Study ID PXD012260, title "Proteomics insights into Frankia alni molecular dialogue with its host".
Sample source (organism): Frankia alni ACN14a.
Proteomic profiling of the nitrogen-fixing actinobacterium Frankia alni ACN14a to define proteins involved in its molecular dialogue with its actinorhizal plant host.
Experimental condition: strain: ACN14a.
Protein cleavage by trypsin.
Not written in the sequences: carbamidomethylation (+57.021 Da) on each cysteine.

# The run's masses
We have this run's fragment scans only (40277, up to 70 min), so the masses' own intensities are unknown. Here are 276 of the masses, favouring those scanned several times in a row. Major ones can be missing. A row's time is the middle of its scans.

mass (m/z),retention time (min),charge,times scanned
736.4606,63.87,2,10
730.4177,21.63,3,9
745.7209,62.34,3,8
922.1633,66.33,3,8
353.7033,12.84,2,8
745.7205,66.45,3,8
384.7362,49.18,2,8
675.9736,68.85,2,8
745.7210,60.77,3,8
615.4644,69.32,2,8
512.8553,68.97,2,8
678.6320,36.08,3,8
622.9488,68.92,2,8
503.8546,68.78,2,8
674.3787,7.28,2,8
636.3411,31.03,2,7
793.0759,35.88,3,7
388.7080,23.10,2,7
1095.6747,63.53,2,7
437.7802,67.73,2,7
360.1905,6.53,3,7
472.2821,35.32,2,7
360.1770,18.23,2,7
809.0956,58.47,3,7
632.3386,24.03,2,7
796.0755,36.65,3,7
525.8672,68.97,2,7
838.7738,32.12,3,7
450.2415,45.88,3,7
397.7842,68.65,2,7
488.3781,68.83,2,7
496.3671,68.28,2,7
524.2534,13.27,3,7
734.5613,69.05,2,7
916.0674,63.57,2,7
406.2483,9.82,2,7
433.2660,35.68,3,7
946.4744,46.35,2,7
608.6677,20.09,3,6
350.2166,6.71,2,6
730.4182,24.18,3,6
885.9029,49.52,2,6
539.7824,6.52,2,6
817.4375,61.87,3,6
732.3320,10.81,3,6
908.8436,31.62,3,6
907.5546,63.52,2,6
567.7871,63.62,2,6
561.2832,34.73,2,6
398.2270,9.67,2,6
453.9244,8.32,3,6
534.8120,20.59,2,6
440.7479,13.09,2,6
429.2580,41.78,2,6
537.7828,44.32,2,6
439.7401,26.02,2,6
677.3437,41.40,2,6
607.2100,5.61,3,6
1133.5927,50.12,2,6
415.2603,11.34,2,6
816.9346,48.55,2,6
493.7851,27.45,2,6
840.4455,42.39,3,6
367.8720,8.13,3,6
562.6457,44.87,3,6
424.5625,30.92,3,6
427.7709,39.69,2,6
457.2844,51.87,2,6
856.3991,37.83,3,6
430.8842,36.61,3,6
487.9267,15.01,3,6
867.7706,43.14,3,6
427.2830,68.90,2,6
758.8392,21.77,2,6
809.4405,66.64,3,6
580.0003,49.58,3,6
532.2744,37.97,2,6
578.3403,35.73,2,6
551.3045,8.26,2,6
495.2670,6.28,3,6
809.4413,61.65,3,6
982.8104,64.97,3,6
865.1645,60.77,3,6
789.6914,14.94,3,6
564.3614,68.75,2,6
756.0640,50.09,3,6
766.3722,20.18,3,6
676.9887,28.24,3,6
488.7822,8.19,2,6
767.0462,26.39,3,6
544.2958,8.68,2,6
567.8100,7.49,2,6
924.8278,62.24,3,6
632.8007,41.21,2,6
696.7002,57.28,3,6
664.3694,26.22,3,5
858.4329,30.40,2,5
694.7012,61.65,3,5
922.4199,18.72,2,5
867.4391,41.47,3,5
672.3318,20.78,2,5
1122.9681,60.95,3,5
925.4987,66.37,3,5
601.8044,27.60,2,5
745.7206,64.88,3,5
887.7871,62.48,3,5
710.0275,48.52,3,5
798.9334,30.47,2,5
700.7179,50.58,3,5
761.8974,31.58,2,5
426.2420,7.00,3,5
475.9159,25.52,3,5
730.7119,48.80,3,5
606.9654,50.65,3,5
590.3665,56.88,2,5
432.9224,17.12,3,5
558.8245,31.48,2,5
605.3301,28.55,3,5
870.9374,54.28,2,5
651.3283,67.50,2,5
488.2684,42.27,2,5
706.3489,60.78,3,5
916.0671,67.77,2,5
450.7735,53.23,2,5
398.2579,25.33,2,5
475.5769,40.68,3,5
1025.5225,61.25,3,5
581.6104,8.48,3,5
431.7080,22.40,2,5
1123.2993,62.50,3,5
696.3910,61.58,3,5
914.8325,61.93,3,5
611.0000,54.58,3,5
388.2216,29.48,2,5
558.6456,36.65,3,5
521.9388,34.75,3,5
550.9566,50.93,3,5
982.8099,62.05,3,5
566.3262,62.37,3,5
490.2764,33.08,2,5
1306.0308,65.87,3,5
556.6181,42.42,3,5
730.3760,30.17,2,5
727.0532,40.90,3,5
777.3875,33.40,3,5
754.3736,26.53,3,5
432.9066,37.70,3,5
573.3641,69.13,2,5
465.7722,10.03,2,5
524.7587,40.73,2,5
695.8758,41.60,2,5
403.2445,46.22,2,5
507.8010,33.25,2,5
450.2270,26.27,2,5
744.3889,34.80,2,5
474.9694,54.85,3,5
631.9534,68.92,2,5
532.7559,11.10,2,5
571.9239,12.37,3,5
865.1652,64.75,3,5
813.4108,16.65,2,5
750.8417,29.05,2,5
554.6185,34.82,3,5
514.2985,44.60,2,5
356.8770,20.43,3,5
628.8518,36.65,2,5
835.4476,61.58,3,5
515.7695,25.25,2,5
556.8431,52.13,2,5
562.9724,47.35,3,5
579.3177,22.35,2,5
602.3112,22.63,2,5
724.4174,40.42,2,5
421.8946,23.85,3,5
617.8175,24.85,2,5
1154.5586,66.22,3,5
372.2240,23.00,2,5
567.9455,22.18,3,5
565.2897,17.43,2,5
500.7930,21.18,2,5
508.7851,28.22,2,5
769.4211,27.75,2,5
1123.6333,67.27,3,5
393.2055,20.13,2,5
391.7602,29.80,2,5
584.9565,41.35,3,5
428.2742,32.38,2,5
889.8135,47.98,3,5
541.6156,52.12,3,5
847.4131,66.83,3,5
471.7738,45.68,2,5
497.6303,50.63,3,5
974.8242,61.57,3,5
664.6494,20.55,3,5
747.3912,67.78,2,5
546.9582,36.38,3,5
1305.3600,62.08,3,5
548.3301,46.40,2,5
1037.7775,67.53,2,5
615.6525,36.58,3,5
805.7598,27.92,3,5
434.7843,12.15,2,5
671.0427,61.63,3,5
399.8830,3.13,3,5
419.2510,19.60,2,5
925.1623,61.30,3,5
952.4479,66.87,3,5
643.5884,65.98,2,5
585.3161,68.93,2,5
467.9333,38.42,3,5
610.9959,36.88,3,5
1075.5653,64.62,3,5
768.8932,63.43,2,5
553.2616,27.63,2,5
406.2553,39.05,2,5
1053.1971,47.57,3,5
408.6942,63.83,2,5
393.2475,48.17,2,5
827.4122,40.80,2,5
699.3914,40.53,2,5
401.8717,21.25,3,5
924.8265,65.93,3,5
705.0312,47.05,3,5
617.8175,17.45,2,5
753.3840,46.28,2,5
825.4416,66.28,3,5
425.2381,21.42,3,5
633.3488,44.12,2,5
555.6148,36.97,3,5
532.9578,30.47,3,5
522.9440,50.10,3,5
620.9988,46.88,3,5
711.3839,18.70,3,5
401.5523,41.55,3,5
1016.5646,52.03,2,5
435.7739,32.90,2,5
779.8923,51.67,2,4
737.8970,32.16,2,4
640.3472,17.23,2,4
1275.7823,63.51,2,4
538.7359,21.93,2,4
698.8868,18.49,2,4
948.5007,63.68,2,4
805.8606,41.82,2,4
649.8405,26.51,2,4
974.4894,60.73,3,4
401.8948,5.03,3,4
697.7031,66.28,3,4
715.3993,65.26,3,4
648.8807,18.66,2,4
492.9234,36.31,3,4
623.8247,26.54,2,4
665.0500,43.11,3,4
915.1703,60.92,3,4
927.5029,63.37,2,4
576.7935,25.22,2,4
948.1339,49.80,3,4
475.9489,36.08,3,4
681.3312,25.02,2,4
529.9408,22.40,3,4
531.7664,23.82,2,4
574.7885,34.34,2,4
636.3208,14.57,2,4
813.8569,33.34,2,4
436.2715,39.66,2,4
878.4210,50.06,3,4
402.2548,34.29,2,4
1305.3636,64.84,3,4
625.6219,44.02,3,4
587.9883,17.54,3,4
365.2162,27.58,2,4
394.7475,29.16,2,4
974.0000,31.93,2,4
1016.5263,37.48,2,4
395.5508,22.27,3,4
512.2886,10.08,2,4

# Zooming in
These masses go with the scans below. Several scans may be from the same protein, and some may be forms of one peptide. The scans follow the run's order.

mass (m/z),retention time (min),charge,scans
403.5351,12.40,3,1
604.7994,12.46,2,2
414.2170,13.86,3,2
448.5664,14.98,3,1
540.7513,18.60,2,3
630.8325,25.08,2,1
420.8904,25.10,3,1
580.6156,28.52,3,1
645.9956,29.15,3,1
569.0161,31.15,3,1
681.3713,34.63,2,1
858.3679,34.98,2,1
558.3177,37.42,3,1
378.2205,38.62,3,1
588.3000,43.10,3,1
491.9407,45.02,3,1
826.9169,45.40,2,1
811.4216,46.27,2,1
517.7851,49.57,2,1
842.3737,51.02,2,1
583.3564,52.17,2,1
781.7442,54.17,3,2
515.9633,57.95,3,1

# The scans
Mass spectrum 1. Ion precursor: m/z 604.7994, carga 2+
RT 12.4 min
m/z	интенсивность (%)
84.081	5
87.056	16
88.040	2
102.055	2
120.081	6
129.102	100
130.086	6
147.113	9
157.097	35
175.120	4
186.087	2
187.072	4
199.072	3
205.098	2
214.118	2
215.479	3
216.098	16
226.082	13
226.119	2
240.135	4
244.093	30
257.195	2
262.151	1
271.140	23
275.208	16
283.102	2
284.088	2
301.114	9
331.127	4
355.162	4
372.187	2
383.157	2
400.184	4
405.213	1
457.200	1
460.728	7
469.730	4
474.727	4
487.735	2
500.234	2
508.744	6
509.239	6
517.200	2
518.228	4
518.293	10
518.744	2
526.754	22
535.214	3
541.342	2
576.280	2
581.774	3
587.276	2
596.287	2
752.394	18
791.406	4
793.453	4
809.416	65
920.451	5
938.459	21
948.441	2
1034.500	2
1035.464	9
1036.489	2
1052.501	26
Labelled peaks: y1 +K at 147.113, y2 +K at 275.208, y5 +GGE at 518.293, y7 +FS at 752.394, y8 +G at 809.416, y8^2+ at 405.213, y9 +E at 938.459, y9^2+ at 469.730, y10 +N at 1052.501, y10^2+ at 526.754, b2 +GV at 157.097, b3 +N at 271.140, b4 +E at 400.184, b5 +G at 457.200, y1-NH3 at 130.086, y2-H2O at 257.195, y8-H2O at 791.406, y9-H2O at 920.451, y9-H2O^2+ at 460.728, b4-NH3 at 383.157, a2 at 129.102, a4 at 372.187, precursor-NH3^2+ at 596.287, internal EG at 187.072, internal GF at 205.098, internal VN at 214.118, internal NE-CO at 216.098, internal NE-H2O at 226.082, internal NE at 244.093, internal NEG-H2O at 283.102, internal NEG at 301.114, internal SGGE at 331.127, Imm-K-NH3 at 84.081, Imm-N at 87.056, Imm-E at 102.055, Imm-F at 120.081
Suggested sequence: GVNEGFSGGEKK
Probability: 99%

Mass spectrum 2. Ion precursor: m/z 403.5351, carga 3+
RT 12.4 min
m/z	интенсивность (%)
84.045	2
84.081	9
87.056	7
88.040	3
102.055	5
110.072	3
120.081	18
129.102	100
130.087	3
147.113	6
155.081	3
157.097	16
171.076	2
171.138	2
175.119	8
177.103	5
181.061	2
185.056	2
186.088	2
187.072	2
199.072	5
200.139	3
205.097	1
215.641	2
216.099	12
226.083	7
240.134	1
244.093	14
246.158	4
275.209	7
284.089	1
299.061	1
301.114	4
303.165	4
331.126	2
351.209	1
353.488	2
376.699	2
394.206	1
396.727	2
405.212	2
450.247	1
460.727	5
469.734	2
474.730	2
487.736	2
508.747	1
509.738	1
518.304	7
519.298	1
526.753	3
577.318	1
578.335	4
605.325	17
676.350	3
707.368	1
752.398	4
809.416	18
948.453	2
The same neutral mass as scan 1, at another charge and at about the same time. Shared peaks include that scan's b2, y1, y2, y7, y8, y8^2+, y9^2+ and y10^2+.
Labelled peaks: y1 +K at 147.113, y2 +K at 275.209, y6 at 605.325, y6^2+ at 303.165, y7 +F at 752.398, y7^2+ at 376.699, y8 +G at 809.416, y8^2+ at 405.212, y9^2+ +E at 469.734, y10^2+ +N at 526.753, b2 +GV at 157.097, y1-NH3 at 130.087, y9-H2O^2+ at 460.727, a2 at 129.102, internal GF-CO at 177.103, internal EG at 187.072, internal GF at 205.097, internal NE-CO at 216.099, internal NE-H2O at 226.083, internal NE at 244.093, internal NEG at 301.114, internal SGGE at 331.126, Imm-E-H2O at 84.045, Imm-K-NH3 at 84.081, Imm-N at 87.056, Imm-E at 102.055, Imm-F at 120.081
Suggested sequence: GVNEGFSGGEKK
Probability: 99%

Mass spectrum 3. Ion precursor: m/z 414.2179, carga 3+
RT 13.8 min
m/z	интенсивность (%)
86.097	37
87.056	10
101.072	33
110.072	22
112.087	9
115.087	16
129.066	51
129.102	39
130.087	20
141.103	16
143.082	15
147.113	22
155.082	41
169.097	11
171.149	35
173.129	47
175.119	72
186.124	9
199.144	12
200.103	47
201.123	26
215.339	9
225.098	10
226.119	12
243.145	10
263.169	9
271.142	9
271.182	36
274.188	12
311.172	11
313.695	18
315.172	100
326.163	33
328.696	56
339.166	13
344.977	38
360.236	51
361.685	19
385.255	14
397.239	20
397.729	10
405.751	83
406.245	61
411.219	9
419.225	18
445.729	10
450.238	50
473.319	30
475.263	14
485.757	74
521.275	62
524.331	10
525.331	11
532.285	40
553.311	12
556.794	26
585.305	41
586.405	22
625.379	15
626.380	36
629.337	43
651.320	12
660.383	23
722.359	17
Labelled peaks: y1 +R at 175.119, y3 +PL at 385.255, y4^2+ +R at 271.182, y5^2+ +D at 328.696, y8^2+ +GAD at 450.238, y9^2+ +A at 485.757, y10^2+ +A at 521.275, y11^2+ +A at 556.794, y12^2+ +G at 585.305, b2 +AG at 129.066, b3 +A at 200.103, b4 +A at 271.142, y4-NH3 at 524.331, a2 at 101.072, a4 at 243.145, Imm-L/I at 86.097, Imm-R-NH3 at 112.087
Suggested sequence: AGAAAGADDRPLR
Probability: 99%

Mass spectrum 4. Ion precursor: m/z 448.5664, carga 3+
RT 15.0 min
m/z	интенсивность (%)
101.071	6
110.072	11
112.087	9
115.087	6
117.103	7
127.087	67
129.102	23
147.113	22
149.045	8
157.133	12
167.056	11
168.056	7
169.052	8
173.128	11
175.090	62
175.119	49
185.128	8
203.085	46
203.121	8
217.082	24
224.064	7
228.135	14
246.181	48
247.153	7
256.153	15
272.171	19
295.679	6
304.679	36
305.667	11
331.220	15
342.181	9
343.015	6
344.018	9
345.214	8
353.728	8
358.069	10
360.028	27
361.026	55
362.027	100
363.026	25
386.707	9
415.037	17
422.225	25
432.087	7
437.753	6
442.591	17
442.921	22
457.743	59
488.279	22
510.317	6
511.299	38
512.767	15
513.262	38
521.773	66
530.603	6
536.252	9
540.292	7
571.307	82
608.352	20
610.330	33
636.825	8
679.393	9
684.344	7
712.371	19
Labelled peaks: y1 +R at 175.119, y2 +R at 331.220, y7^2+ at 386.707, y8^2+ +A at 422.225, y9^2+ +A at 457.743, y10^2+ +Q at 521.773, y11^2+ +V at 571.307, y12^2+ +M at 636.825, b2 +AM at 203.085, y4-NH3 at 540.292, y6-NH3 at 684.344, y6-H2O^2+ at 342.181, y10-H2O^2+ at 512.767, y10-NH3^2+ at 513.262, a2 at 175.090, Imm-Q at 101.071, Imm-R-NH3 at 112.087
Suggested sequence: AMVQAAAGSPERR
Probability: 99%

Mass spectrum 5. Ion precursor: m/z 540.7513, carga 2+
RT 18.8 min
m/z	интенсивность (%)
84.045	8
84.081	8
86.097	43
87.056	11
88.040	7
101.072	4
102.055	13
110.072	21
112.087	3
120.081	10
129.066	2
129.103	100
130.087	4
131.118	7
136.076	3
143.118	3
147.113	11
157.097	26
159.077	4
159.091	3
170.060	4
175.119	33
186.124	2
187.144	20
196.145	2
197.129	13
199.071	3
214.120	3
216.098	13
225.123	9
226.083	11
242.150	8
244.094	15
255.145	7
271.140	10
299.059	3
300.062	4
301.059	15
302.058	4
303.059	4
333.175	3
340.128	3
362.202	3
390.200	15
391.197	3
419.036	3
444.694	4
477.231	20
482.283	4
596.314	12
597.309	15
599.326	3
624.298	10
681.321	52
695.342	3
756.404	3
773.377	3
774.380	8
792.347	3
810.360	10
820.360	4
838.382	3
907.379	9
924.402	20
Compared with scan 2, the neutral mass is about 128.10 Da lighter. Shared peaks include that scan's b2 and y1. Shifted by that mass: scan 2's y6 to 477.231 (y5 here), y7 to 624.298 (y6 here), y8 to 681.321 (y7 here).
Labelled peaks: y1 +K at 147.113, y3 +GE at 333.175, y4 +G at 390.200, y5 +S at 477.231, y6 +F at 624.298, y7 +G at 681.321, y8 +E at 810.360, y9 +N at 924.402, b2 +GV at 157.097, b3 +N at 271.140, y1-NH3 at 130.087, y8-H2O at 792.347, y9-NH3 at 907.379, a2 at 129.103, internal VN-CO at 186.124, internal VN at 214.120, internal NE-CO at 216.098, internal NE-H2O at 226.083, internal NE at 244.094, Imm-E-H2O at 84.045, Imm-K-NH3 at 84.081, Imm-N at 87.056, Imm-E at 102.055, Imm-F at 120.081
Suggested sequence: GVNEGFSGGEK
Probability: 99%

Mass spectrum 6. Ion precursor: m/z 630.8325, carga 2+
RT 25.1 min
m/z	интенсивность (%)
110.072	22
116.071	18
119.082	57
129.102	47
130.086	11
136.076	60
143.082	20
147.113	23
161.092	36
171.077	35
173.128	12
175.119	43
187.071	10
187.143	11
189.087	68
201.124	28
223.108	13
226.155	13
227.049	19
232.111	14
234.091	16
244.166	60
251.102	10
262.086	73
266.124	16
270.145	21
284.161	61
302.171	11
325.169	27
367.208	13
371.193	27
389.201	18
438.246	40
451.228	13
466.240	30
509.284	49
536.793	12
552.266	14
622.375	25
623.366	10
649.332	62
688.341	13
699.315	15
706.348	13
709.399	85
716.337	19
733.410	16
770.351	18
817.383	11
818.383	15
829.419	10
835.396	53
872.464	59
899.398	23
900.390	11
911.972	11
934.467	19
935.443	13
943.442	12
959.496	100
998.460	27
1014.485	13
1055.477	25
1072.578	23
Labelled peaks: y1 +K at 147.113, y2 +P at 244.166, y4 +GH at 438.246, y5 +A at 509.284, y7 +SI at 709.399, y8 +Y at 872.464, y9 +S at 959.496, y10 +L at 1072.578, y10^2+ at 536.793, b2 +ST at 189.087, b3 +L at 302.171, b4 +S at 389.201, b5 +Y at 552.266, y1-H2O at 129.102, y1-NH3 at 130.086, y2-H2O at 226.155, b2-H2O at 171.077, b3-H2O at 284.161, b4-H2O at 371.193, a2 at 161.092, internal LS-CO at 173.128, internal LS at 201.124, internal SY-CO at 223.108, internal SY at 251.102, internal AGH at 266.124, Imm-H at 110.072, Imm-Y at 136.076
Suggested sequence: STLSYSIAGHPK
Probability: 99%
Probable co-eluting peptide: KKPPEGTVGYGEPTFER, charge 3, m/z 631.32; its peaks: y1 at 175.119, y3 at 451.228, y5 at 649.332, y7 at 835.396, y8 at 998.460, y9 at 1055.477

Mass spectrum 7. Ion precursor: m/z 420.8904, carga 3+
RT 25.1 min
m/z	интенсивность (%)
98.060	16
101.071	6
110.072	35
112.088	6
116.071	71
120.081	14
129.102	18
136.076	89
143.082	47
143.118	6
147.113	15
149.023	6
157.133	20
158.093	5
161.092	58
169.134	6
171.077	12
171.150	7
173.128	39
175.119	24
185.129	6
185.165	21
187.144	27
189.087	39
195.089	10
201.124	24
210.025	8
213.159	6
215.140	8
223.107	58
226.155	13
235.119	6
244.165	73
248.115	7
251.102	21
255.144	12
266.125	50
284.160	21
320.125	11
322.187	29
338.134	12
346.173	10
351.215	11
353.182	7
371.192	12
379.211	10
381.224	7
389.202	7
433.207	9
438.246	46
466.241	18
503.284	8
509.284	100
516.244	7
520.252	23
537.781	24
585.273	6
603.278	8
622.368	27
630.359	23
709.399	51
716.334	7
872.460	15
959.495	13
The same neutral mass as scan 6, at another charge and at about the same time. Recurring here: scan 6's b4, y1, y2, y4, y5, y7, y8 and y9.
Labelled peaks: y1 +K at 147.113, y2 +P at 244.165, y3 +H at 381.224, y4 +G at 438.246, y5 +A at 509.284, y5^2+ at 255.144, y6 +I at 622.368, y7 +S at 709.399, y8 +Y at 872.460, y9 +S at 959.495, b2 +ST at 189.087, b4 +LS at 389.202, y1-H2O at 129.102, y2-H2O at 226.155, b2-H2O at 171.077, b3-H2O at 284.160, b4-H2O at 371.192, a2 at 161.092, internal IA-CO at 157.133, internal LS-CO at 173.128, internal IA at 185.129, internal TL-CO at 187.144, internal GH at 195.089, internal LS at 201.124, internal TL at 215.140, internal SY-CO at 223.107, internal HP at 235.119, internal SY at 251.102, internal AGH at 266.125, internal SYS-H2O at 320.125, internal SYS at 338.134, internal IAGH at 379.211, Imm-H at 110.072, Imm-Y at 136.076
Suggested sequence: STLSYSIAGHPK
Probability: 99%

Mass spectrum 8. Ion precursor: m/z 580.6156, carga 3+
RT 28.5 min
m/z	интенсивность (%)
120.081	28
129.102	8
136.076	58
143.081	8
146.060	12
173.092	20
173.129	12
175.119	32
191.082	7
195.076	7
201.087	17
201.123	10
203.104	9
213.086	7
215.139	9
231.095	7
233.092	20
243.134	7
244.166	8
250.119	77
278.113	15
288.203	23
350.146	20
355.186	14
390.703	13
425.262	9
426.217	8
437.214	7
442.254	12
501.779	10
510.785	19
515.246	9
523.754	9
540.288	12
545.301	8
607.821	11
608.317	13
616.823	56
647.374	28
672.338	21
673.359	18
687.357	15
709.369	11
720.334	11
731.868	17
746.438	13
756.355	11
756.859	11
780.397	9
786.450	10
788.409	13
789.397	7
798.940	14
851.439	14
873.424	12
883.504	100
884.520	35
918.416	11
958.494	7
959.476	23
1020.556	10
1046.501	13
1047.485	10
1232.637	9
Labelled peaks: y1 +R at 175.119, y2 +I at 288.203, y4 +QE at 545.301, y5 +Q at 673.359, y6 +L at 786.450, y7 +P at 883.504, y7^2+ at 442.254, y8 +H at 1020.556, y8^2+ at 510.785, y10 +PD at 1232.637, y10^2+ at 616.823, y12^2+ +TE at 731.868, b2 +NY at 278.113, y8-H2O^2+ at 501.779, y10-H2O^2+ at 607.821, y11-H2O^2+ at 672.338, a2 at 250.119, internal PD at 213.086, internal EI-CO at 215.139, internal EI at 243.134, internal PDH at 350.146, Imm-Y at 136.076, y10-H2O^2+ 13C at 608.317
Suggested sequence: NYTEPDHPLQQEIR
Probability: 99%

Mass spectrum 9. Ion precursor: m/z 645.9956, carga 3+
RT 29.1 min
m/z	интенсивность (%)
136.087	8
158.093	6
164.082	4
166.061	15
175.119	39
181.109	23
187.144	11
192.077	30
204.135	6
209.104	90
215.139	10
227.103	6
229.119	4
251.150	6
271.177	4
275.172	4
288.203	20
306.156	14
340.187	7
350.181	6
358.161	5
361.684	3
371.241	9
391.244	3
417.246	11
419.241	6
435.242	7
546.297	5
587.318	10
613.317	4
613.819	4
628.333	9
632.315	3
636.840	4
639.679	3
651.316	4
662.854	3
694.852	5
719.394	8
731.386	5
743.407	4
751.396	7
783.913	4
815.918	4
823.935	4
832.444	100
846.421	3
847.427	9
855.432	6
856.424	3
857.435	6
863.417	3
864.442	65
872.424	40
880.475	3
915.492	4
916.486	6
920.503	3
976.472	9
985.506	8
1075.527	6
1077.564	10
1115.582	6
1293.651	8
Labelled peaks: y1 +R at 175.119, y3 +LM(ox) at 435.242, y5 +TD at 651.316, y13^2+ at 694.852, y14^2+ +L at 751.396, y15^2+ +E at 815.918, y16^2+ +P at 864.442, b2 +AH at 209.104, b3 +P at 306.156, y1-NH3 at 158.093, y3-CH4SO at 371.241, y5-CH4SO at 587.318, y13-CH4SO^2+ at 662.854, y14-CH4SO^2+ at 719.394, y15-CH4SO^2+ at 783.913, y16-CH4SO^2+ at 832.444, y16-H2O^2+ at 855.432, b17-H2O^2+ at 872.424, a2 at 181.109, internal PE at 227.103, internal DL at 229.119, internal PEL at 340.187
Suggested sequence: AHPELVGGVGRPDTDLM(ox)R
Probability: 90%

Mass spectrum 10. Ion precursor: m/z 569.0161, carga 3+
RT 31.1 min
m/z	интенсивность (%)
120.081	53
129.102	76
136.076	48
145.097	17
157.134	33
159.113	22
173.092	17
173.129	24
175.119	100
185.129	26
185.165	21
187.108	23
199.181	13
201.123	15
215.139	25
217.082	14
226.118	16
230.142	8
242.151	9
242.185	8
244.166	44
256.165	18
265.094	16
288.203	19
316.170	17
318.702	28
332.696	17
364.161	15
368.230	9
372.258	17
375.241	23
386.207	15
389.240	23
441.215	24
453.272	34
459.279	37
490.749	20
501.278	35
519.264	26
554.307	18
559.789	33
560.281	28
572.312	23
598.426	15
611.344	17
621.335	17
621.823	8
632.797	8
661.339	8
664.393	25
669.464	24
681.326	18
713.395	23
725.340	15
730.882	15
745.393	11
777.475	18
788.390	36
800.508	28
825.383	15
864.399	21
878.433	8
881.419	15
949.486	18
Labelled peaks: y2 +PK at 244.166, y3 +K at 372.258, y5 +LL at 598.426, y6 +A at 669.464, y7 +M at 800.508, b5 at 664.393, b5^2+ at 332.696, b6 +L at 777.475, b6^2+ at 389.240, b7^2+ +Q at 453.272, b9^2+ +MA at 554.307, y1-H2O at 129.102
Suggested sequence: KRHEILQMALLKPK
Probability: 99%

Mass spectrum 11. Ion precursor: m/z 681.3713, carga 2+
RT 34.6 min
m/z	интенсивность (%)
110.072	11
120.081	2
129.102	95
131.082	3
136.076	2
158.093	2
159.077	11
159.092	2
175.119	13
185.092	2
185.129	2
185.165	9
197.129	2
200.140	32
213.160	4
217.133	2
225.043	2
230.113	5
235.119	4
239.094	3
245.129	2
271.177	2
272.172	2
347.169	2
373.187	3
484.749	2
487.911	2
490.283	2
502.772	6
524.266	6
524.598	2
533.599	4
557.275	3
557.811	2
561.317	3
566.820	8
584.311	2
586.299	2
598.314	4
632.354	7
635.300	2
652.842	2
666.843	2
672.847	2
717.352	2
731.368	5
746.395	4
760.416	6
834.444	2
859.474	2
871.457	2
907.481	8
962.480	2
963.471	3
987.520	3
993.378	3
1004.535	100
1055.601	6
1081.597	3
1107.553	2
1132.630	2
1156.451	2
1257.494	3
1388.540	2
Labelled peaks: y1 +R at 175.119, y4 +AML at 490.283, y5 +A at 561.317, y6 +A at 632.354, y7 +Q at 760.416, y8 +F at 907.481, y9 +P at 1004.535, y9^2+ at 502.772, y10 +K at 1132.630, y10^2+ at 566.820, b2 +SA at 159.077, b3 +A at 230.113, y1-NH3 at 158.093, y2-NH3 at 271.177, a2 at 131.082, internal AK at 200.140, internal PF-CO at 217.133, internal PF at 245.129, internal PFQ at 373.187, internal PFQAAA at 586.299, Imm-F at 120.081
Suggested sequence: SAAKPFQAAAMLR
Probability: 99%
Probable co-eluting peptide: LVASGGTAMTYSDCFHGDR, charge 3, m/z 682.30; its peaks: b2 at 213.160, y3 at 347.169, y9 at 1156.451, y10 at 1257.494, y11 at 1388.540

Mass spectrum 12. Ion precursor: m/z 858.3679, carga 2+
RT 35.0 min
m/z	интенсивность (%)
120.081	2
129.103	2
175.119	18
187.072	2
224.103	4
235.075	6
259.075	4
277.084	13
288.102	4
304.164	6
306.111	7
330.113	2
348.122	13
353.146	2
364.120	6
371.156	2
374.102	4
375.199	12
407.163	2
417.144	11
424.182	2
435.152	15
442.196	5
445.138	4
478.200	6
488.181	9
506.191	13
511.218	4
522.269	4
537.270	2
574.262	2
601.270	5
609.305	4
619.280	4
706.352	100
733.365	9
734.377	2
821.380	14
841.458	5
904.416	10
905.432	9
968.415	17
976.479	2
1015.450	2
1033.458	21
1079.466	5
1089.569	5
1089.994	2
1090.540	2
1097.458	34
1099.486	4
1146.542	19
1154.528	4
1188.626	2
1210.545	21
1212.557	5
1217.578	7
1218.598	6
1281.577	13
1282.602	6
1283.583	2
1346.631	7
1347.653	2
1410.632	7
Labelled peaks: y1 +R at 175.119, y2 +E at 304.164, y3 +A at 375.199, y4 +F at 522.269, y5 +S at 609.305, y6 +P at 706.352, y7 +D at 821.380, y8 +M(ox) at 968.415, y9 +E at 1097.458, y10 +L at 1210.545, y11 +A at 1281.577, y12 +E at 1410.632, b3 +ASM(ox) at 306.111, b4 +E at 435.152, b5 +A at 506.191, b6 +L at 619.280, y8-CH4SO at 904.416, y9-CH4SO at 1033.458, y10-CH4SO at 1146.542, y11-CH4SO at 1217.578, y12-CH4SO at 1346.631, b3-H2O at 288.102, b4-CH4SO at 371.156, b4-H2O at 417.144, b5-CH4SO at 442.196, b5-H2O at 488.181, b6-H2O at 601.270, a4 at 407.163, a5 at 478.200, internal SM(ox) at 235.075, internal M(ox)E-H2O at 259.075, internal M(ox)E at 277.084, internal M(ox)EA-H2O at 330.113, internal M(ox)EA at 348.122, internal SM(ox)E at 364.120, Imm-F at 120.081
Suggested sequence: ASM(ox)EALEM(ox)DPSFAER
Probability: 99%

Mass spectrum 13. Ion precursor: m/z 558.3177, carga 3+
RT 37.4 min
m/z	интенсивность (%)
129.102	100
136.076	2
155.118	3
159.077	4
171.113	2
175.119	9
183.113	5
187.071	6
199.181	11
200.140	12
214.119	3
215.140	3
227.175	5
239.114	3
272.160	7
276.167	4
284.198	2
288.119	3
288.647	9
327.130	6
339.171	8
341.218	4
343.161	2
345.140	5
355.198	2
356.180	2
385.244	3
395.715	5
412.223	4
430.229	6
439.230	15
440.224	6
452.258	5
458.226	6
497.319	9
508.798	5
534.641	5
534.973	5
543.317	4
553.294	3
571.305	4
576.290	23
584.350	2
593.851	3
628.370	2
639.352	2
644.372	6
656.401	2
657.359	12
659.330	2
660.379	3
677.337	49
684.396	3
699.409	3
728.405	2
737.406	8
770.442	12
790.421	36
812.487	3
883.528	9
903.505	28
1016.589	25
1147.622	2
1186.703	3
Labelled peaks: y1 +R at 175.119, y2 +T at 276.167, y3 +Y at 439.230, y4 +H at 576.290, y4^2+ at 288.647, y5 +T at 677.337, y5^2+ at 339.171, y6 +I at 790.421, y6^2+ at 395.715, y7 +L at 903.505, y7^2+ at 452.258, y8 +L at 1016.589, y8^2+ at 508.798, y10 +GI at 1186.703, y10^2+ at 593.851, y11^2+ +T at 644.372, y13^2+ +GE at 737.406, y14^3+ +K at 534.641, b2 +AK at 200.140, b7 at 657.359, b8 +L at 770.442, b9 +L at 883.528, y5-H2O at 659.330, y13-H2O^2+ at 728.405, b2-NH3 at 183.113, b7-H2O at 639.352, internal TG at 159.077, internal GI at 171.113, internal GE at 187.071, internal IL-CO at 199.181, internal IT at 215.140, internal IL at 227.175, internal TH at 239.114, internal TGI at 272.160, internal GIL at 284.198, internal GET at 288.119, internal GETG at 345.140, internal TGIL at 385.244, Imm-Y at 136.076, y14^3+ 13C at 534.973
Suggested sequence: AKGETGILLITHYTR
Probability: 99%

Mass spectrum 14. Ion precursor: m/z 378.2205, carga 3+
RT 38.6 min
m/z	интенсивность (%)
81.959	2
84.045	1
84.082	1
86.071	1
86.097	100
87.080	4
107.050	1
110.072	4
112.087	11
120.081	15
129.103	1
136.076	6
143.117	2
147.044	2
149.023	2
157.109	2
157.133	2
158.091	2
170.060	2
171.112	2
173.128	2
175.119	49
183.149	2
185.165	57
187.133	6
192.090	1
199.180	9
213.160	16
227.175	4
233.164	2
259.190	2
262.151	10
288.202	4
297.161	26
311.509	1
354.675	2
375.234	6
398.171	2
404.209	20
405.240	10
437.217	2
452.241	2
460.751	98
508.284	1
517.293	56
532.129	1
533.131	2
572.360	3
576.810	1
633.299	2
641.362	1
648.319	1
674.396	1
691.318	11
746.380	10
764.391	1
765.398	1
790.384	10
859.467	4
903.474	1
Labelled peaks: y1 +R at 175.119, y3 +FD at 437.217, y4^2+ +R at 297.161, y5^2+ +D at 354.675, y6^2+ +V at 404.209, y7^2+ +L at 460.751, y8^2+ +L at 517.293, b2 +VL at 213.160, y1-H2O at 157.109, y1-NH3 at 158.091, y5-NH3 at 691.318, y6-NH3 at 790.384, y7-NH3 at 903.474, y7-NH3^2+ at 452.241, y8-H2O^2+ at 508.284, a2 at 185.165, internal LL-CO at 199.180, internal LL at 227.175, Imm-L/I at 86.097, Imm-R-NH3 at 112.087, Imm-F at 120.081
Suggested sequence: VLLVDRFDR
Probability: 99%

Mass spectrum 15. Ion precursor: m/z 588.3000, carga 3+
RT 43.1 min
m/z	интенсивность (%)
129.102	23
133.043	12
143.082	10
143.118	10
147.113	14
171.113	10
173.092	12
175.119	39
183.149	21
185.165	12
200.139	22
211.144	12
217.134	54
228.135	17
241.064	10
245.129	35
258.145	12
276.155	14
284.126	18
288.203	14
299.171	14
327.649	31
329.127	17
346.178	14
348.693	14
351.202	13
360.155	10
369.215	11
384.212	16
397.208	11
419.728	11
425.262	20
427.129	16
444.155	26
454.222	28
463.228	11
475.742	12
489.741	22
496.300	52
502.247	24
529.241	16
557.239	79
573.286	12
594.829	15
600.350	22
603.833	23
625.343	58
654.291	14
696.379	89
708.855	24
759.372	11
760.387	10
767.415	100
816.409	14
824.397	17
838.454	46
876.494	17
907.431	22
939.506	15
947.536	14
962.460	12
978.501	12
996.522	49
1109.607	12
Labelled peaks: y1 +R at 175.119, y2 +L at 288.203, y3 +H at 425.262, y4 +A at 496.300, y5 +E at 625.343, y6 +A at 696.379, y6^2+ at 348.693, y7 +A at 767.415, y7^2+ at 384.212, y8 +A at 838.454, y8^2+ at 419.728, y9 +T at 939.506, y10 +G at 996.522, y11 +L at 1109.607, y12^2+ +P at 603.833, b3 +CPA at 329.127, b4 +D at 444.155, b5 +L at 557.239, b6 +P at 654.291, b8 +LG at 824.397, y12-H2O^2+ at 594.829, b9-H2O at 907.431, a1 at 133.043, a5 at 529.241, internal AA at 143.082, internal LG-CO at 143.118, internal LG at 171.113, internal TA at 173.092, internal LP-CO at 183.149, internal LP at 211.144, internal PAD at 284.126, internal PLGT at 369.215, internal PADL at 397.208
Suggested sequence: CPADLPLGTAAAEAHLR
Probability: 98%

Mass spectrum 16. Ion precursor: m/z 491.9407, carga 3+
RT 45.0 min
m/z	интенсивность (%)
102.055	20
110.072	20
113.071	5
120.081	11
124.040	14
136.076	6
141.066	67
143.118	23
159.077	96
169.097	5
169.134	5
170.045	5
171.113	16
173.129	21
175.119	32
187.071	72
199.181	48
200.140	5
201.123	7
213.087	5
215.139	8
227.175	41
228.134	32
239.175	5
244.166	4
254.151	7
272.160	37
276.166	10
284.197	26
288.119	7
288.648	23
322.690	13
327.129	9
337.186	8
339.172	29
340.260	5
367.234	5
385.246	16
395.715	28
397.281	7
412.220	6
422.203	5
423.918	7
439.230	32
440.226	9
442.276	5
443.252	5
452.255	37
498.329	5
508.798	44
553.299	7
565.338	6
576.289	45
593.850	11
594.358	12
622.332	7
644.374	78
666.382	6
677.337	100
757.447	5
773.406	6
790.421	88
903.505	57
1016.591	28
Relative to scan 13, the neutral mass is about 199.13 Da lighter. Recurring here: scan 13's y6, y6^2+, y7, y7^2+, y8, y8^2+, y10^2+ and y11^2+.
Labelled peaks: y1 +R at 175.119, y2 +T at 276.166, y3 +Y at 439.230, y4 +H at 576.289, y4^2+ at 288.648, y5 +T at 677.337, y5^2+ at 339.172, y6 +I at 790.421, y6^2+ at 395.715, y7 +L at 903.505, y7^2+ at 452.255, y8 +L at 1016.591, y8^2+ at 508.798, y9^2+ +I at 565.338, y10^2+ +G at 593.850, y11^2+ +T at 644.374, b2 +GE at 187.071, b3 +T at 288.119, y3-NH3 at 422.203, y7-H2O^2+ at 443.252, b4-H2O at 327.129, b6-H2O at 553.299, b7-H2O at 666.382, a2 at 159.077, internal GI-CO at 143.118, internal GI at 171.113, internal IL-CO at 199.181, internal IT at 215.139, internal IL at 227.175, internal TGI-H2O at 254.151, internal TGI at 272.160, internal GIL at 284.197, internal ILL at 340.260, internal TGIL at 385.246, internal GILL at 397.281, Imm-E at 102.055, Imm-H at 110.072, Imm-Y at 136.076
Suggested sequence: GETGILLITHYTR
Probability: 99%

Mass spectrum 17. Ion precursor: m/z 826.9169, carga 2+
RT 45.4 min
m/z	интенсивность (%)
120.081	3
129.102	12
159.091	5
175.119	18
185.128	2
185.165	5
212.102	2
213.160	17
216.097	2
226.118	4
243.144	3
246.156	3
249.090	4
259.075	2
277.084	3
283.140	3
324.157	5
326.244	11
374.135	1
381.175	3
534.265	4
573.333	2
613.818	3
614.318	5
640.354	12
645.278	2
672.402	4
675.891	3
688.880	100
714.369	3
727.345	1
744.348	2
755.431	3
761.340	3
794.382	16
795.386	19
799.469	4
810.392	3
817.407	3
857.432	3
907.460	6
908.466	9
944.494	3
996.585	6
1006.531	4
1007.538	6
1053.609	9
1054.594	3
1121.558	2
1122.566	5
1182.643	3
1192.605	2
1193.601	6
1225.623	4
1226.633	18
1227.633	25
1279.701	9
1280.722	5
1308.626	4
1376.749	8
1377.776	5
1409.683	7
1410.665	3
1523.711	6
Labelled peaks: y1 +R at 175.119, y5 at 573.333, y6 +V at 672.402, y9 +PQV at 996.585, y10 +G at 1053.609, y11 +E at 1182.643, y12 +P at 1279.701, y12^2+ at 640.354, y13 +P at 1376.749, y13^2+ at 688.880, b2 +M(ox)E at 277.084, b3 +P at 374.135, b2-H2O at 259.075, a2 at 249.090, internal GPQ at 283.140, internal EPP at 324.157, internal PPEG at 381.175
Suggested sequence: M(ox)EPPEGPQVVAEVVR
Probability: 99%

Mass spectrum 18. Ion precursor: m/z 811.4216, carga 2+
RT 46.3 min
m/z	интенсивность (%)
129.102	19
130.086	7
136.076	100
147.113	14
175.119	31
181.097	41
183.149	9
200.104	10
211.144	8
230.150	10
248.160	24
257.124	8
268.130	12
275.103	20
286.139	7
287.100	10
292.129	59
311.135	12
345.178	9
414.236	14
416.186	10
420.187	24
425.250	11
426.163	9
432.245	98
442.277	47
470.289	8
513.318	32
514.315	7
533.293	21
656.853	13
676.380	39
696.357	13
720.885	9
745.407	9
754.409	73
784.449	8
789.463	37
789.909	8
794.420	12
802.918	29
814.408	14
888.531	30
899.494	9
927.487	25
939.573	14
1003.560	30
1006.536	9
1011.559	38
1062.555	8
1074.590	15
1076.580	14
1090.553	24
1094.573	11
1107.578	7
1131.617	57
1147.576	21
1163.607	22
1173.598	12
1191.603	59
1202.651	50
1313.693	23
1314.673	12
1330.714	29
Labelled peaks: y1 +R at 175.119, y4 +PGL at 442.277, y5 +A at 513.318, y6 +Y at 676.380, y7 +L at 789.463, y8 +V at 888.531, y9 +D at 1003.560, y10 +A at 1074.590, y11 +G at 1131.617, y12 +A at 1202.651, y13 +Q at 1330.714, b2 +YQ at 292.129, b3 +Q at 420.187, y4-NH3 at 425.250, y13-NH3 at 1313.693, y13-H2O^2+ at 656.853, y14-H2O^2+ at 720.885, b2-NH3 at 275.103, precursor-NH3^2+ at 802.918, internal QA at 200.104, internal QQ at 257.124, internal ADV at 286.139, Imm-Y at 136.076
Suggested sequence: YQQAGADVLYAPGLR
Probability: 99%

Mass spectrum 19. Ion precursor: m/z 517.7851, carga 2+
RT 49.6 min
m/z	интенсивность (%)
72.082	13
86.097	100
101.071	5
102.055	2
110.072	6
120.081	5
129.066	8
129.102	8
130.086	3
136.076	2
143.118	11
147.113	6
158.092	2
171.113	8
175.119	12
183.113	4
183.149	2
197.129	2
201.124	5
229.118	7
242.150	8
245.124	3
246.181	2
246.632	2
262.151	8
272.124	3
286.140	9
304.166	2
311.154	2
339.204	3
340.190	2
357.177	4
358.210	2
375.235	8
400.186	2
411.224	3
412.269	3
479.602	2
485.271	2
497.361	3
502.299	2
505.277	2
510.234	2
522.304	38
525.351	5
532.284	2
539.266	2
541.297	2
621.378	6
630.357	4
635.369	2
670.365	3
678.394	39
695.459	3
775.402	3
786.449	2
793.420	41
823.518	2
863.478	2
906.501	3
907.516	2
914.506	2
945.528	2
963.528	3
Labelled peaks: y1 +R at 175.119, y2 +S at 262.151, y3 +L at 375.235, y4 +F at 522.304, y5 +V at 621.378, y6 +G at 678.394, y7 +D at 793.420, y8 +L at 906.501, y9 +G at 963.528, b2 +AG at 129.066, b3 +L at 242.150, b4 +D at 357.177, y1-NH3 at 158.092, y2-NH3 at 245.124, y3-NH3 at 358.210, y4-NH3 at 505.277, a2 at 101.071, internal GL-CO at 143.118, internal GL at 171.113, internal LS-H2O at 183.113, internal LS at 201.124, internal LD at 229.118, internal DGV at 272.124, internal GLD at 286.140, internal GVF at 304.166, Imm-V at 72.082, Imm-L/I at 86.097, Imm-F at 120.081
Suggested sequence: AGLDGVFLSR
Probability: 99%
Probable co-eluting peptide: RAALILGAGVQDLVR, charge 3, m/z 517.98; its peaks: b4 at 412.269, y4 at 502.299, b5 at 525.351, y5 at 630.357, b7 at 695.459, y7 at 786.449, b9 at 823.518, y9 at 914.506

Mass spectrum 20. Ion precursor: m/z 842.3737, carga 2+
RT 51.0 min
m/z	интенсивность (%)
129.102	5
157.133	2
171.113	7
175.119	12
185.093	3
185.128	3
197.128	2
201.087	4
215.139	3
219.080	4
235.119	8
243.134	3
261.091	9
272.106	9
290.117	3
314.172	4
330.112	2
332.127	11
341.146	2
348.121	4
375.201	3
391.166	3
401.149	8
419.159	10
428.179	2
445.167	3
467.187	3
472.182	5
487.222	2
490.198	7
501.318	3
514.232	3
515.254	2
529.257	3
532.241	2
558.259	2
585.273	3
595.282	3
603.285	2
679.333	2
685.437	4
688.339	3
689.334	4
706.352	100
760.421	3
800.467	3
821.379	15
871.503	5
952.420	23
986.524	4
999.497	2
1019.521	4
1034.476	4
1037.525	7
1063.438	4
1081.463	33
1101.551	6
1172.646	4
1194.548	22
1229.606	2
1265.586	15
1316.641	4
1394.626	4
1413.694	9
Relative to scan 12, this peptide measures about 31.99 Da lighter. Recurring here: scan 12's y1, y3, y6 and y7.
Labelled peaks: y1 +R at 175.119, y3 +AE at 375.201, y6 +PSF at 706.352, y7 +D at 821.379, y8 +M at 952.420, y9 +E at 1081.463, y10 +L at 1194.548, y11 +A at 1265.586, y12 +E at 1394.626, b3 +ASM at 290.117, b4 +E at 419.159, b5 +A at 490.198, b6 +L at 603.285, y6-H2O at 688.339, b3-H2O at 272.106, b4-H2O at 401.149, b5-H2O at 472.182, b6-H2O at 585.273, a4 at 391.166, internal AL-CO at 157.133, internal PS at 185.093, internal AL at 185.128, internal EA at 201.087, internal LE-CO at 215.139, internal SM at 219.080, internal LE at 243.134, internal ME at 261.091, internal EAL at 314.172, internal SME-H2O at 330.112, internal MEA at 332.127, internal SME at 348.121, internal PSFAE at 532.241
Suggested sequence: ASMEALEMDPSFAER
Probability: 99%

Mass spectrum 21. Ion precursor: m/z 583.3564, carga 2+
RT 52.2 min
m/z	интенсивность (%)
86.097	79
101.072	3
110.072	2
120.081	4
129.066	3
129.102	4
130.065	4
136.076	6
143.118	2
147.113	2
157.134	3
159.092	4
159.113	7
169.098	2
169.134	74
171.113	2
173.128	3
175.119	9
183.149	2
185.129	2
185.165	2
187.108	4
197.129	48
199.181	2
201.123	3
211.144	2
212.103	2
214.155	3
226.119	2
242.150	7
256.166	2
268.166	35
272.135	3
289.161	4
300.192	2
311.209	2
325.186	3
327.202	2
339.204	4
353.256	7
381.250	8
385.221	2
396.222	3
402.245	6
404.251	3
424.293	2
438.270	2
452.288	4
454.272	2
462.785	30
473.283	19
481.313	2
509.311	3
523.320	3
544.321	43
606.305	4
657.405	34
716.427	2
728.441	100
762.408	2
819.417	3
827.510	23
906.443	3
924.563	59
Labelled peaks: y1 +R at 175.119, y2 +N at 289.161, y3 +L at 402.245, y4 +A at 473.283, y5 +A at 544.321, y6 +L at 657.405, y7 +A at 728.441, y8 +V at 827.510, y9 +P at 924.563, y9^2+ at 462.785, b2 +AG at 129.066, b3 +I at 242.150, b4 +P at 339.204, b5 +V at 438.270, b6 +A at 509.311, y2-NH3 at 272.135, y3-NH3 at 385.221, y9-NH3^2+ at 454.272, a2 at 101.072, a3 at 214.155, a4 at 311.209, a6 at 481.313, internal GI-CO at 143.118, internal AL-CO at 157.134, internal PV-CO at 169.134, internal GI at 171.113, internal IP-CO at 183.149, internal AL at 185.129, internal PV at 197.129, internal IP at 211.144, internal ALA at 256.166, internal GIP at 268.166, internal ALAA at 327.202, internal IPVA at 381.250, internal PVALA at 452.288, internal PVALAA at 523.320, Imm-L/I at 86.097
Suggested sequence: AGIPVALAALNR
Probability: 99%

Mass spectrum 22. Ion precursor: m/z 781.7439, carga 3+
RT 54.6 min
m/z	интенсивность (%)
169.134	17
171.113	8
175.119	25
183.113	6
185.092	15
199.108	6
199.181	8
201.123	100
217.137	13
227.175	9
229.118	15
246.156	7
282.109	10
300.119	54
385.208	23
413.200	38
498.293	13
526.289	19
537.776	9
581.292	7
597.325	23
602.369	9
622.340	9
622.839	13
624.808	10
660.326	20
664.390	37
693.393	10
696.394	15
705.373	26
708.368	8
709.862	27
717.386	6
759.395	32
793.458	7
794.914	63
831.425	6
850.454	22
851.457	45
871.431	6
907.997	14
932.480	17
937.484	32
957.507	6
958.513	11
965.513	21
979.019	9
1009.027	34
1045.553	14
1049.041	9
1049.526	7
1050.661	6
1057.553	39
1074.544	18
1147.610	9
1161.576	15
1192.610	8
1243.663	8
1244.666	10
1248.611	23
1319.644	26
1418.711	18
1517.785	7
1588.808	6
Labelled peaks: y1 +R at 175.119, y2 +A at 246.156, y6 at 664.390, y8 +GE at 850.454, y9 +S at 937.484, y10 +H at 1074.544, y10^2+ at 537.776, y11 +S at 1161.576, y11^2+ at 581.292, y12 +S at 1248.611, y12^2+ at 624.808, y13 +A at 1319.644, y13^2+ at 660.326, y14 +V at 1418.711, y14^2+ at 709.862, y15 +V at 1517.785, y15^2+ at 759.395, y16 +A at 1588.808, y16^2+ at 794.914, y17^2+ +L at 851.457, y18^2+ +L at 907.997, y19^2+ +D at 965.513, y20^2+ +S at 1009.027, y21^2+ +P at 1057.553, y21^3+ at 705.373, b2 +DI at 229.118, b4 +PS at 413.200, b21^2+ at 1049.041, a2 at 201.123, a4 at 385.208, internal AV at 171.113, internal PS at 185.092, internal LL-CO at 199.181, internal LL at 227.175, internal PSD-H2O at 282.109, internal PSD at 300.119, internal PSDLL at 526.289, internal PSDLLA at 597.325
Suggested sequence: DIPSDLLAVVASSHSGEPAHLAR via the M+1 peak
Probability: 99%

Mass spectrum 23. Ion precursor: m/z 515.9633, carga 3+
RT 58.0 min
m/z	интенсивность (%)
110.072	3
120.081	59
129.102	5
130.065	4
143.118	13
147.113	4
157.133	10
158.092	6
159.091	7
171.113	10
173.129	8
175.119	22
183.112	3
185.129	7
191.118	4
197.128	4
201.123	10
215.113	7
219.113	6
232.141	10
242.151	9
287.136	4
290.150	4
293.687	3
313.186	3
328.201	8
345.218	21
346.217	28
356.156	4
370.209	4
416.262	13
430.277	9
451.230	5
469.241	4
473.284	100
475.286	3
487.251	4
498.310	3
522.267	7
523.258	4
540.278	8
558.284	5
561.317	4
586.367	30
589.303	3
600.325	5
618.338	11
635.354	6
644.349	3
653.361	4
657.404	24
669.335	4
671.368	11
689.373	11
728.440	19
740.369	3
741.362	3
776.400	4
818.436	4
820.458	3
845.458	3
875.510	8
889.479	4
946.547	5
Labelled peaks: y1 +R at 175.119, y2 +G at 232.141, y4 +AL at 416.262, y5 +G at 473.284, y6 +L at 586.367, y6^2+ at 293.687, y7 +A at 657.404, y8 +A at 728.440, y9 +F at 875.510, y10 +A at 946.547, b2 +IS at 201.123, b6 at 487.251, b8 +LA at 671.368, b9 +F at 818.436, b10 +A at 889.479, y1-NH3 at 158.092, y2-NH3 at 215.113, y3-NH3 at 328.201, b2-H2O at 183.112, b6-H2O at 469.241, b8-H2O at 653.361, a2 at 173.129, internal LG-CO at 143.118, internal AL-CO at 157.133, internal LG at 171.113, internal AL at 185.129, internal AF-CO at 191.118, internal AF at 219.113, internal GAL at 242.151, internal TGGA at 287.136, internal AFA at 290.150, internal GALA at 313.186, Imm-F at 120.081
Suggested sequence: ISTGGALAFAALGALGR
Probability: 99%

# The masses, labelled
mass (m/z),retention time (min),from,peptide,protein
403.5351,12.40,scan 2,GVNEGFSGGEKK,sufC
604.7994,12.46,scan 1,GVNEGFSGGEKK,sufC
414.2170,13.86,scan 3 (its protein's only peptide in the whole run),AGAAAGADDRPLR,"RNA 2',3'-cyclic phosphodiesterase (Q0RUE1) (rests on one peptide)"
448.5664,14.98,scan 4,AMVQAAAGSPERR,Asparaginase (Q0RSR6)
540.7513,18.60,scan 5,GVNEGFSGGEK,sufC
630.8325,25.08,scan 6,STLSYSIAGHPK,sufC
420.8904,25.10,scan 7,STLSYSIAGHPK,sufC
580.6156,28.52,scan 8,NYTEPDHPLQQEIR,Asparaginase (Q0RSR6)
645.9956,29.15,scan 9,AHPELVGGVGRPDTDLM(ox)R,Asparaginase (Q0RSR6)
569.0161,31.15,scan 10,KRHEILQMALLKPK,sufC
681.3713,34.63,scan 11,SAAKPFQAAAMLR,Asparaginase (Q0RSR6)
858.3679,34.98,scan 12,ASM(ox)EALEM(ox)DPSFAER,sufC
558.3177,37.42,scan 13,AKGETGILLITHYTR,sufC
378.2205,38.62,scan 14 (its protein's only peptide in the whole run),VLLVDRFDR,AAA+ ATPase domain-containing protein (Q0RU25) (rests on one peptide)
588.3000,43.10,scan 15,CPADLPLGTAAAEAHLR,Asparaginase (Q0RSR6)
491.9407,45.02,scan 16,GETGILLITHYTR,sufC
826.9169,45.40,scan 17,M(ox)EPPEGPQVVAEVVR,Asparaginase (Q0RSR6)
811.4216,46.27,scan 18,YQQAGADVLYAPGLR,Carboxyvinyl-carboxyphosphonate phosphorylmutase (Q0RPX9)
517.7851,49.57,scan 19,AGLDGVFLSR,Asparaginase (Q0RSR6)
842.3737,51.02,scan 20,ASMEALEMDPSFAER,sufC
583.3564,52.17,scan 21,AGIPVALAALNR,Asparaginase (Q0RSR6)
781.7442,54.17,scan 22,DIPSDLLAVVASSHSGEPAHLAR via the M+1 peak,Asparaginase (Q0RSR6)
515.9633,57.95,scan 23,ISTGGALAFAALGALGR,Carboxyvinyl-carboxyphosphonate phosphorylmutase (Q0RPX9)

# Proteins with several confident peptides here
- Scans 1, 2, 5, 6, 7, 10, 12, 13, 16 and 20: 7 peptides of Transport protein associated with Fe-S cluster assembly ATP-binding component (sufC, Q0RH32). These scans cover residues 44-55, 125-164 and 192-206 of its 260 residues.
- Scans 4, 8, 9, 11, 15, 17, 19, 21 and 22: 9 peptides of Asparaginase (FRAAL0720, Q0RSR6). These scans cover residues 1-15, 56-101, 118-134, 166-179, 216-228, 235-252 and 288-299 of its 343 residues.
- Scans 18 and 23: 2 peptides of Carboxyvinyl-carboxyphosphonate phosphorylmutase (FRAAL1747, Q0RPX9). These scans cover residues 173-187 and 225-241 of its 268 residues.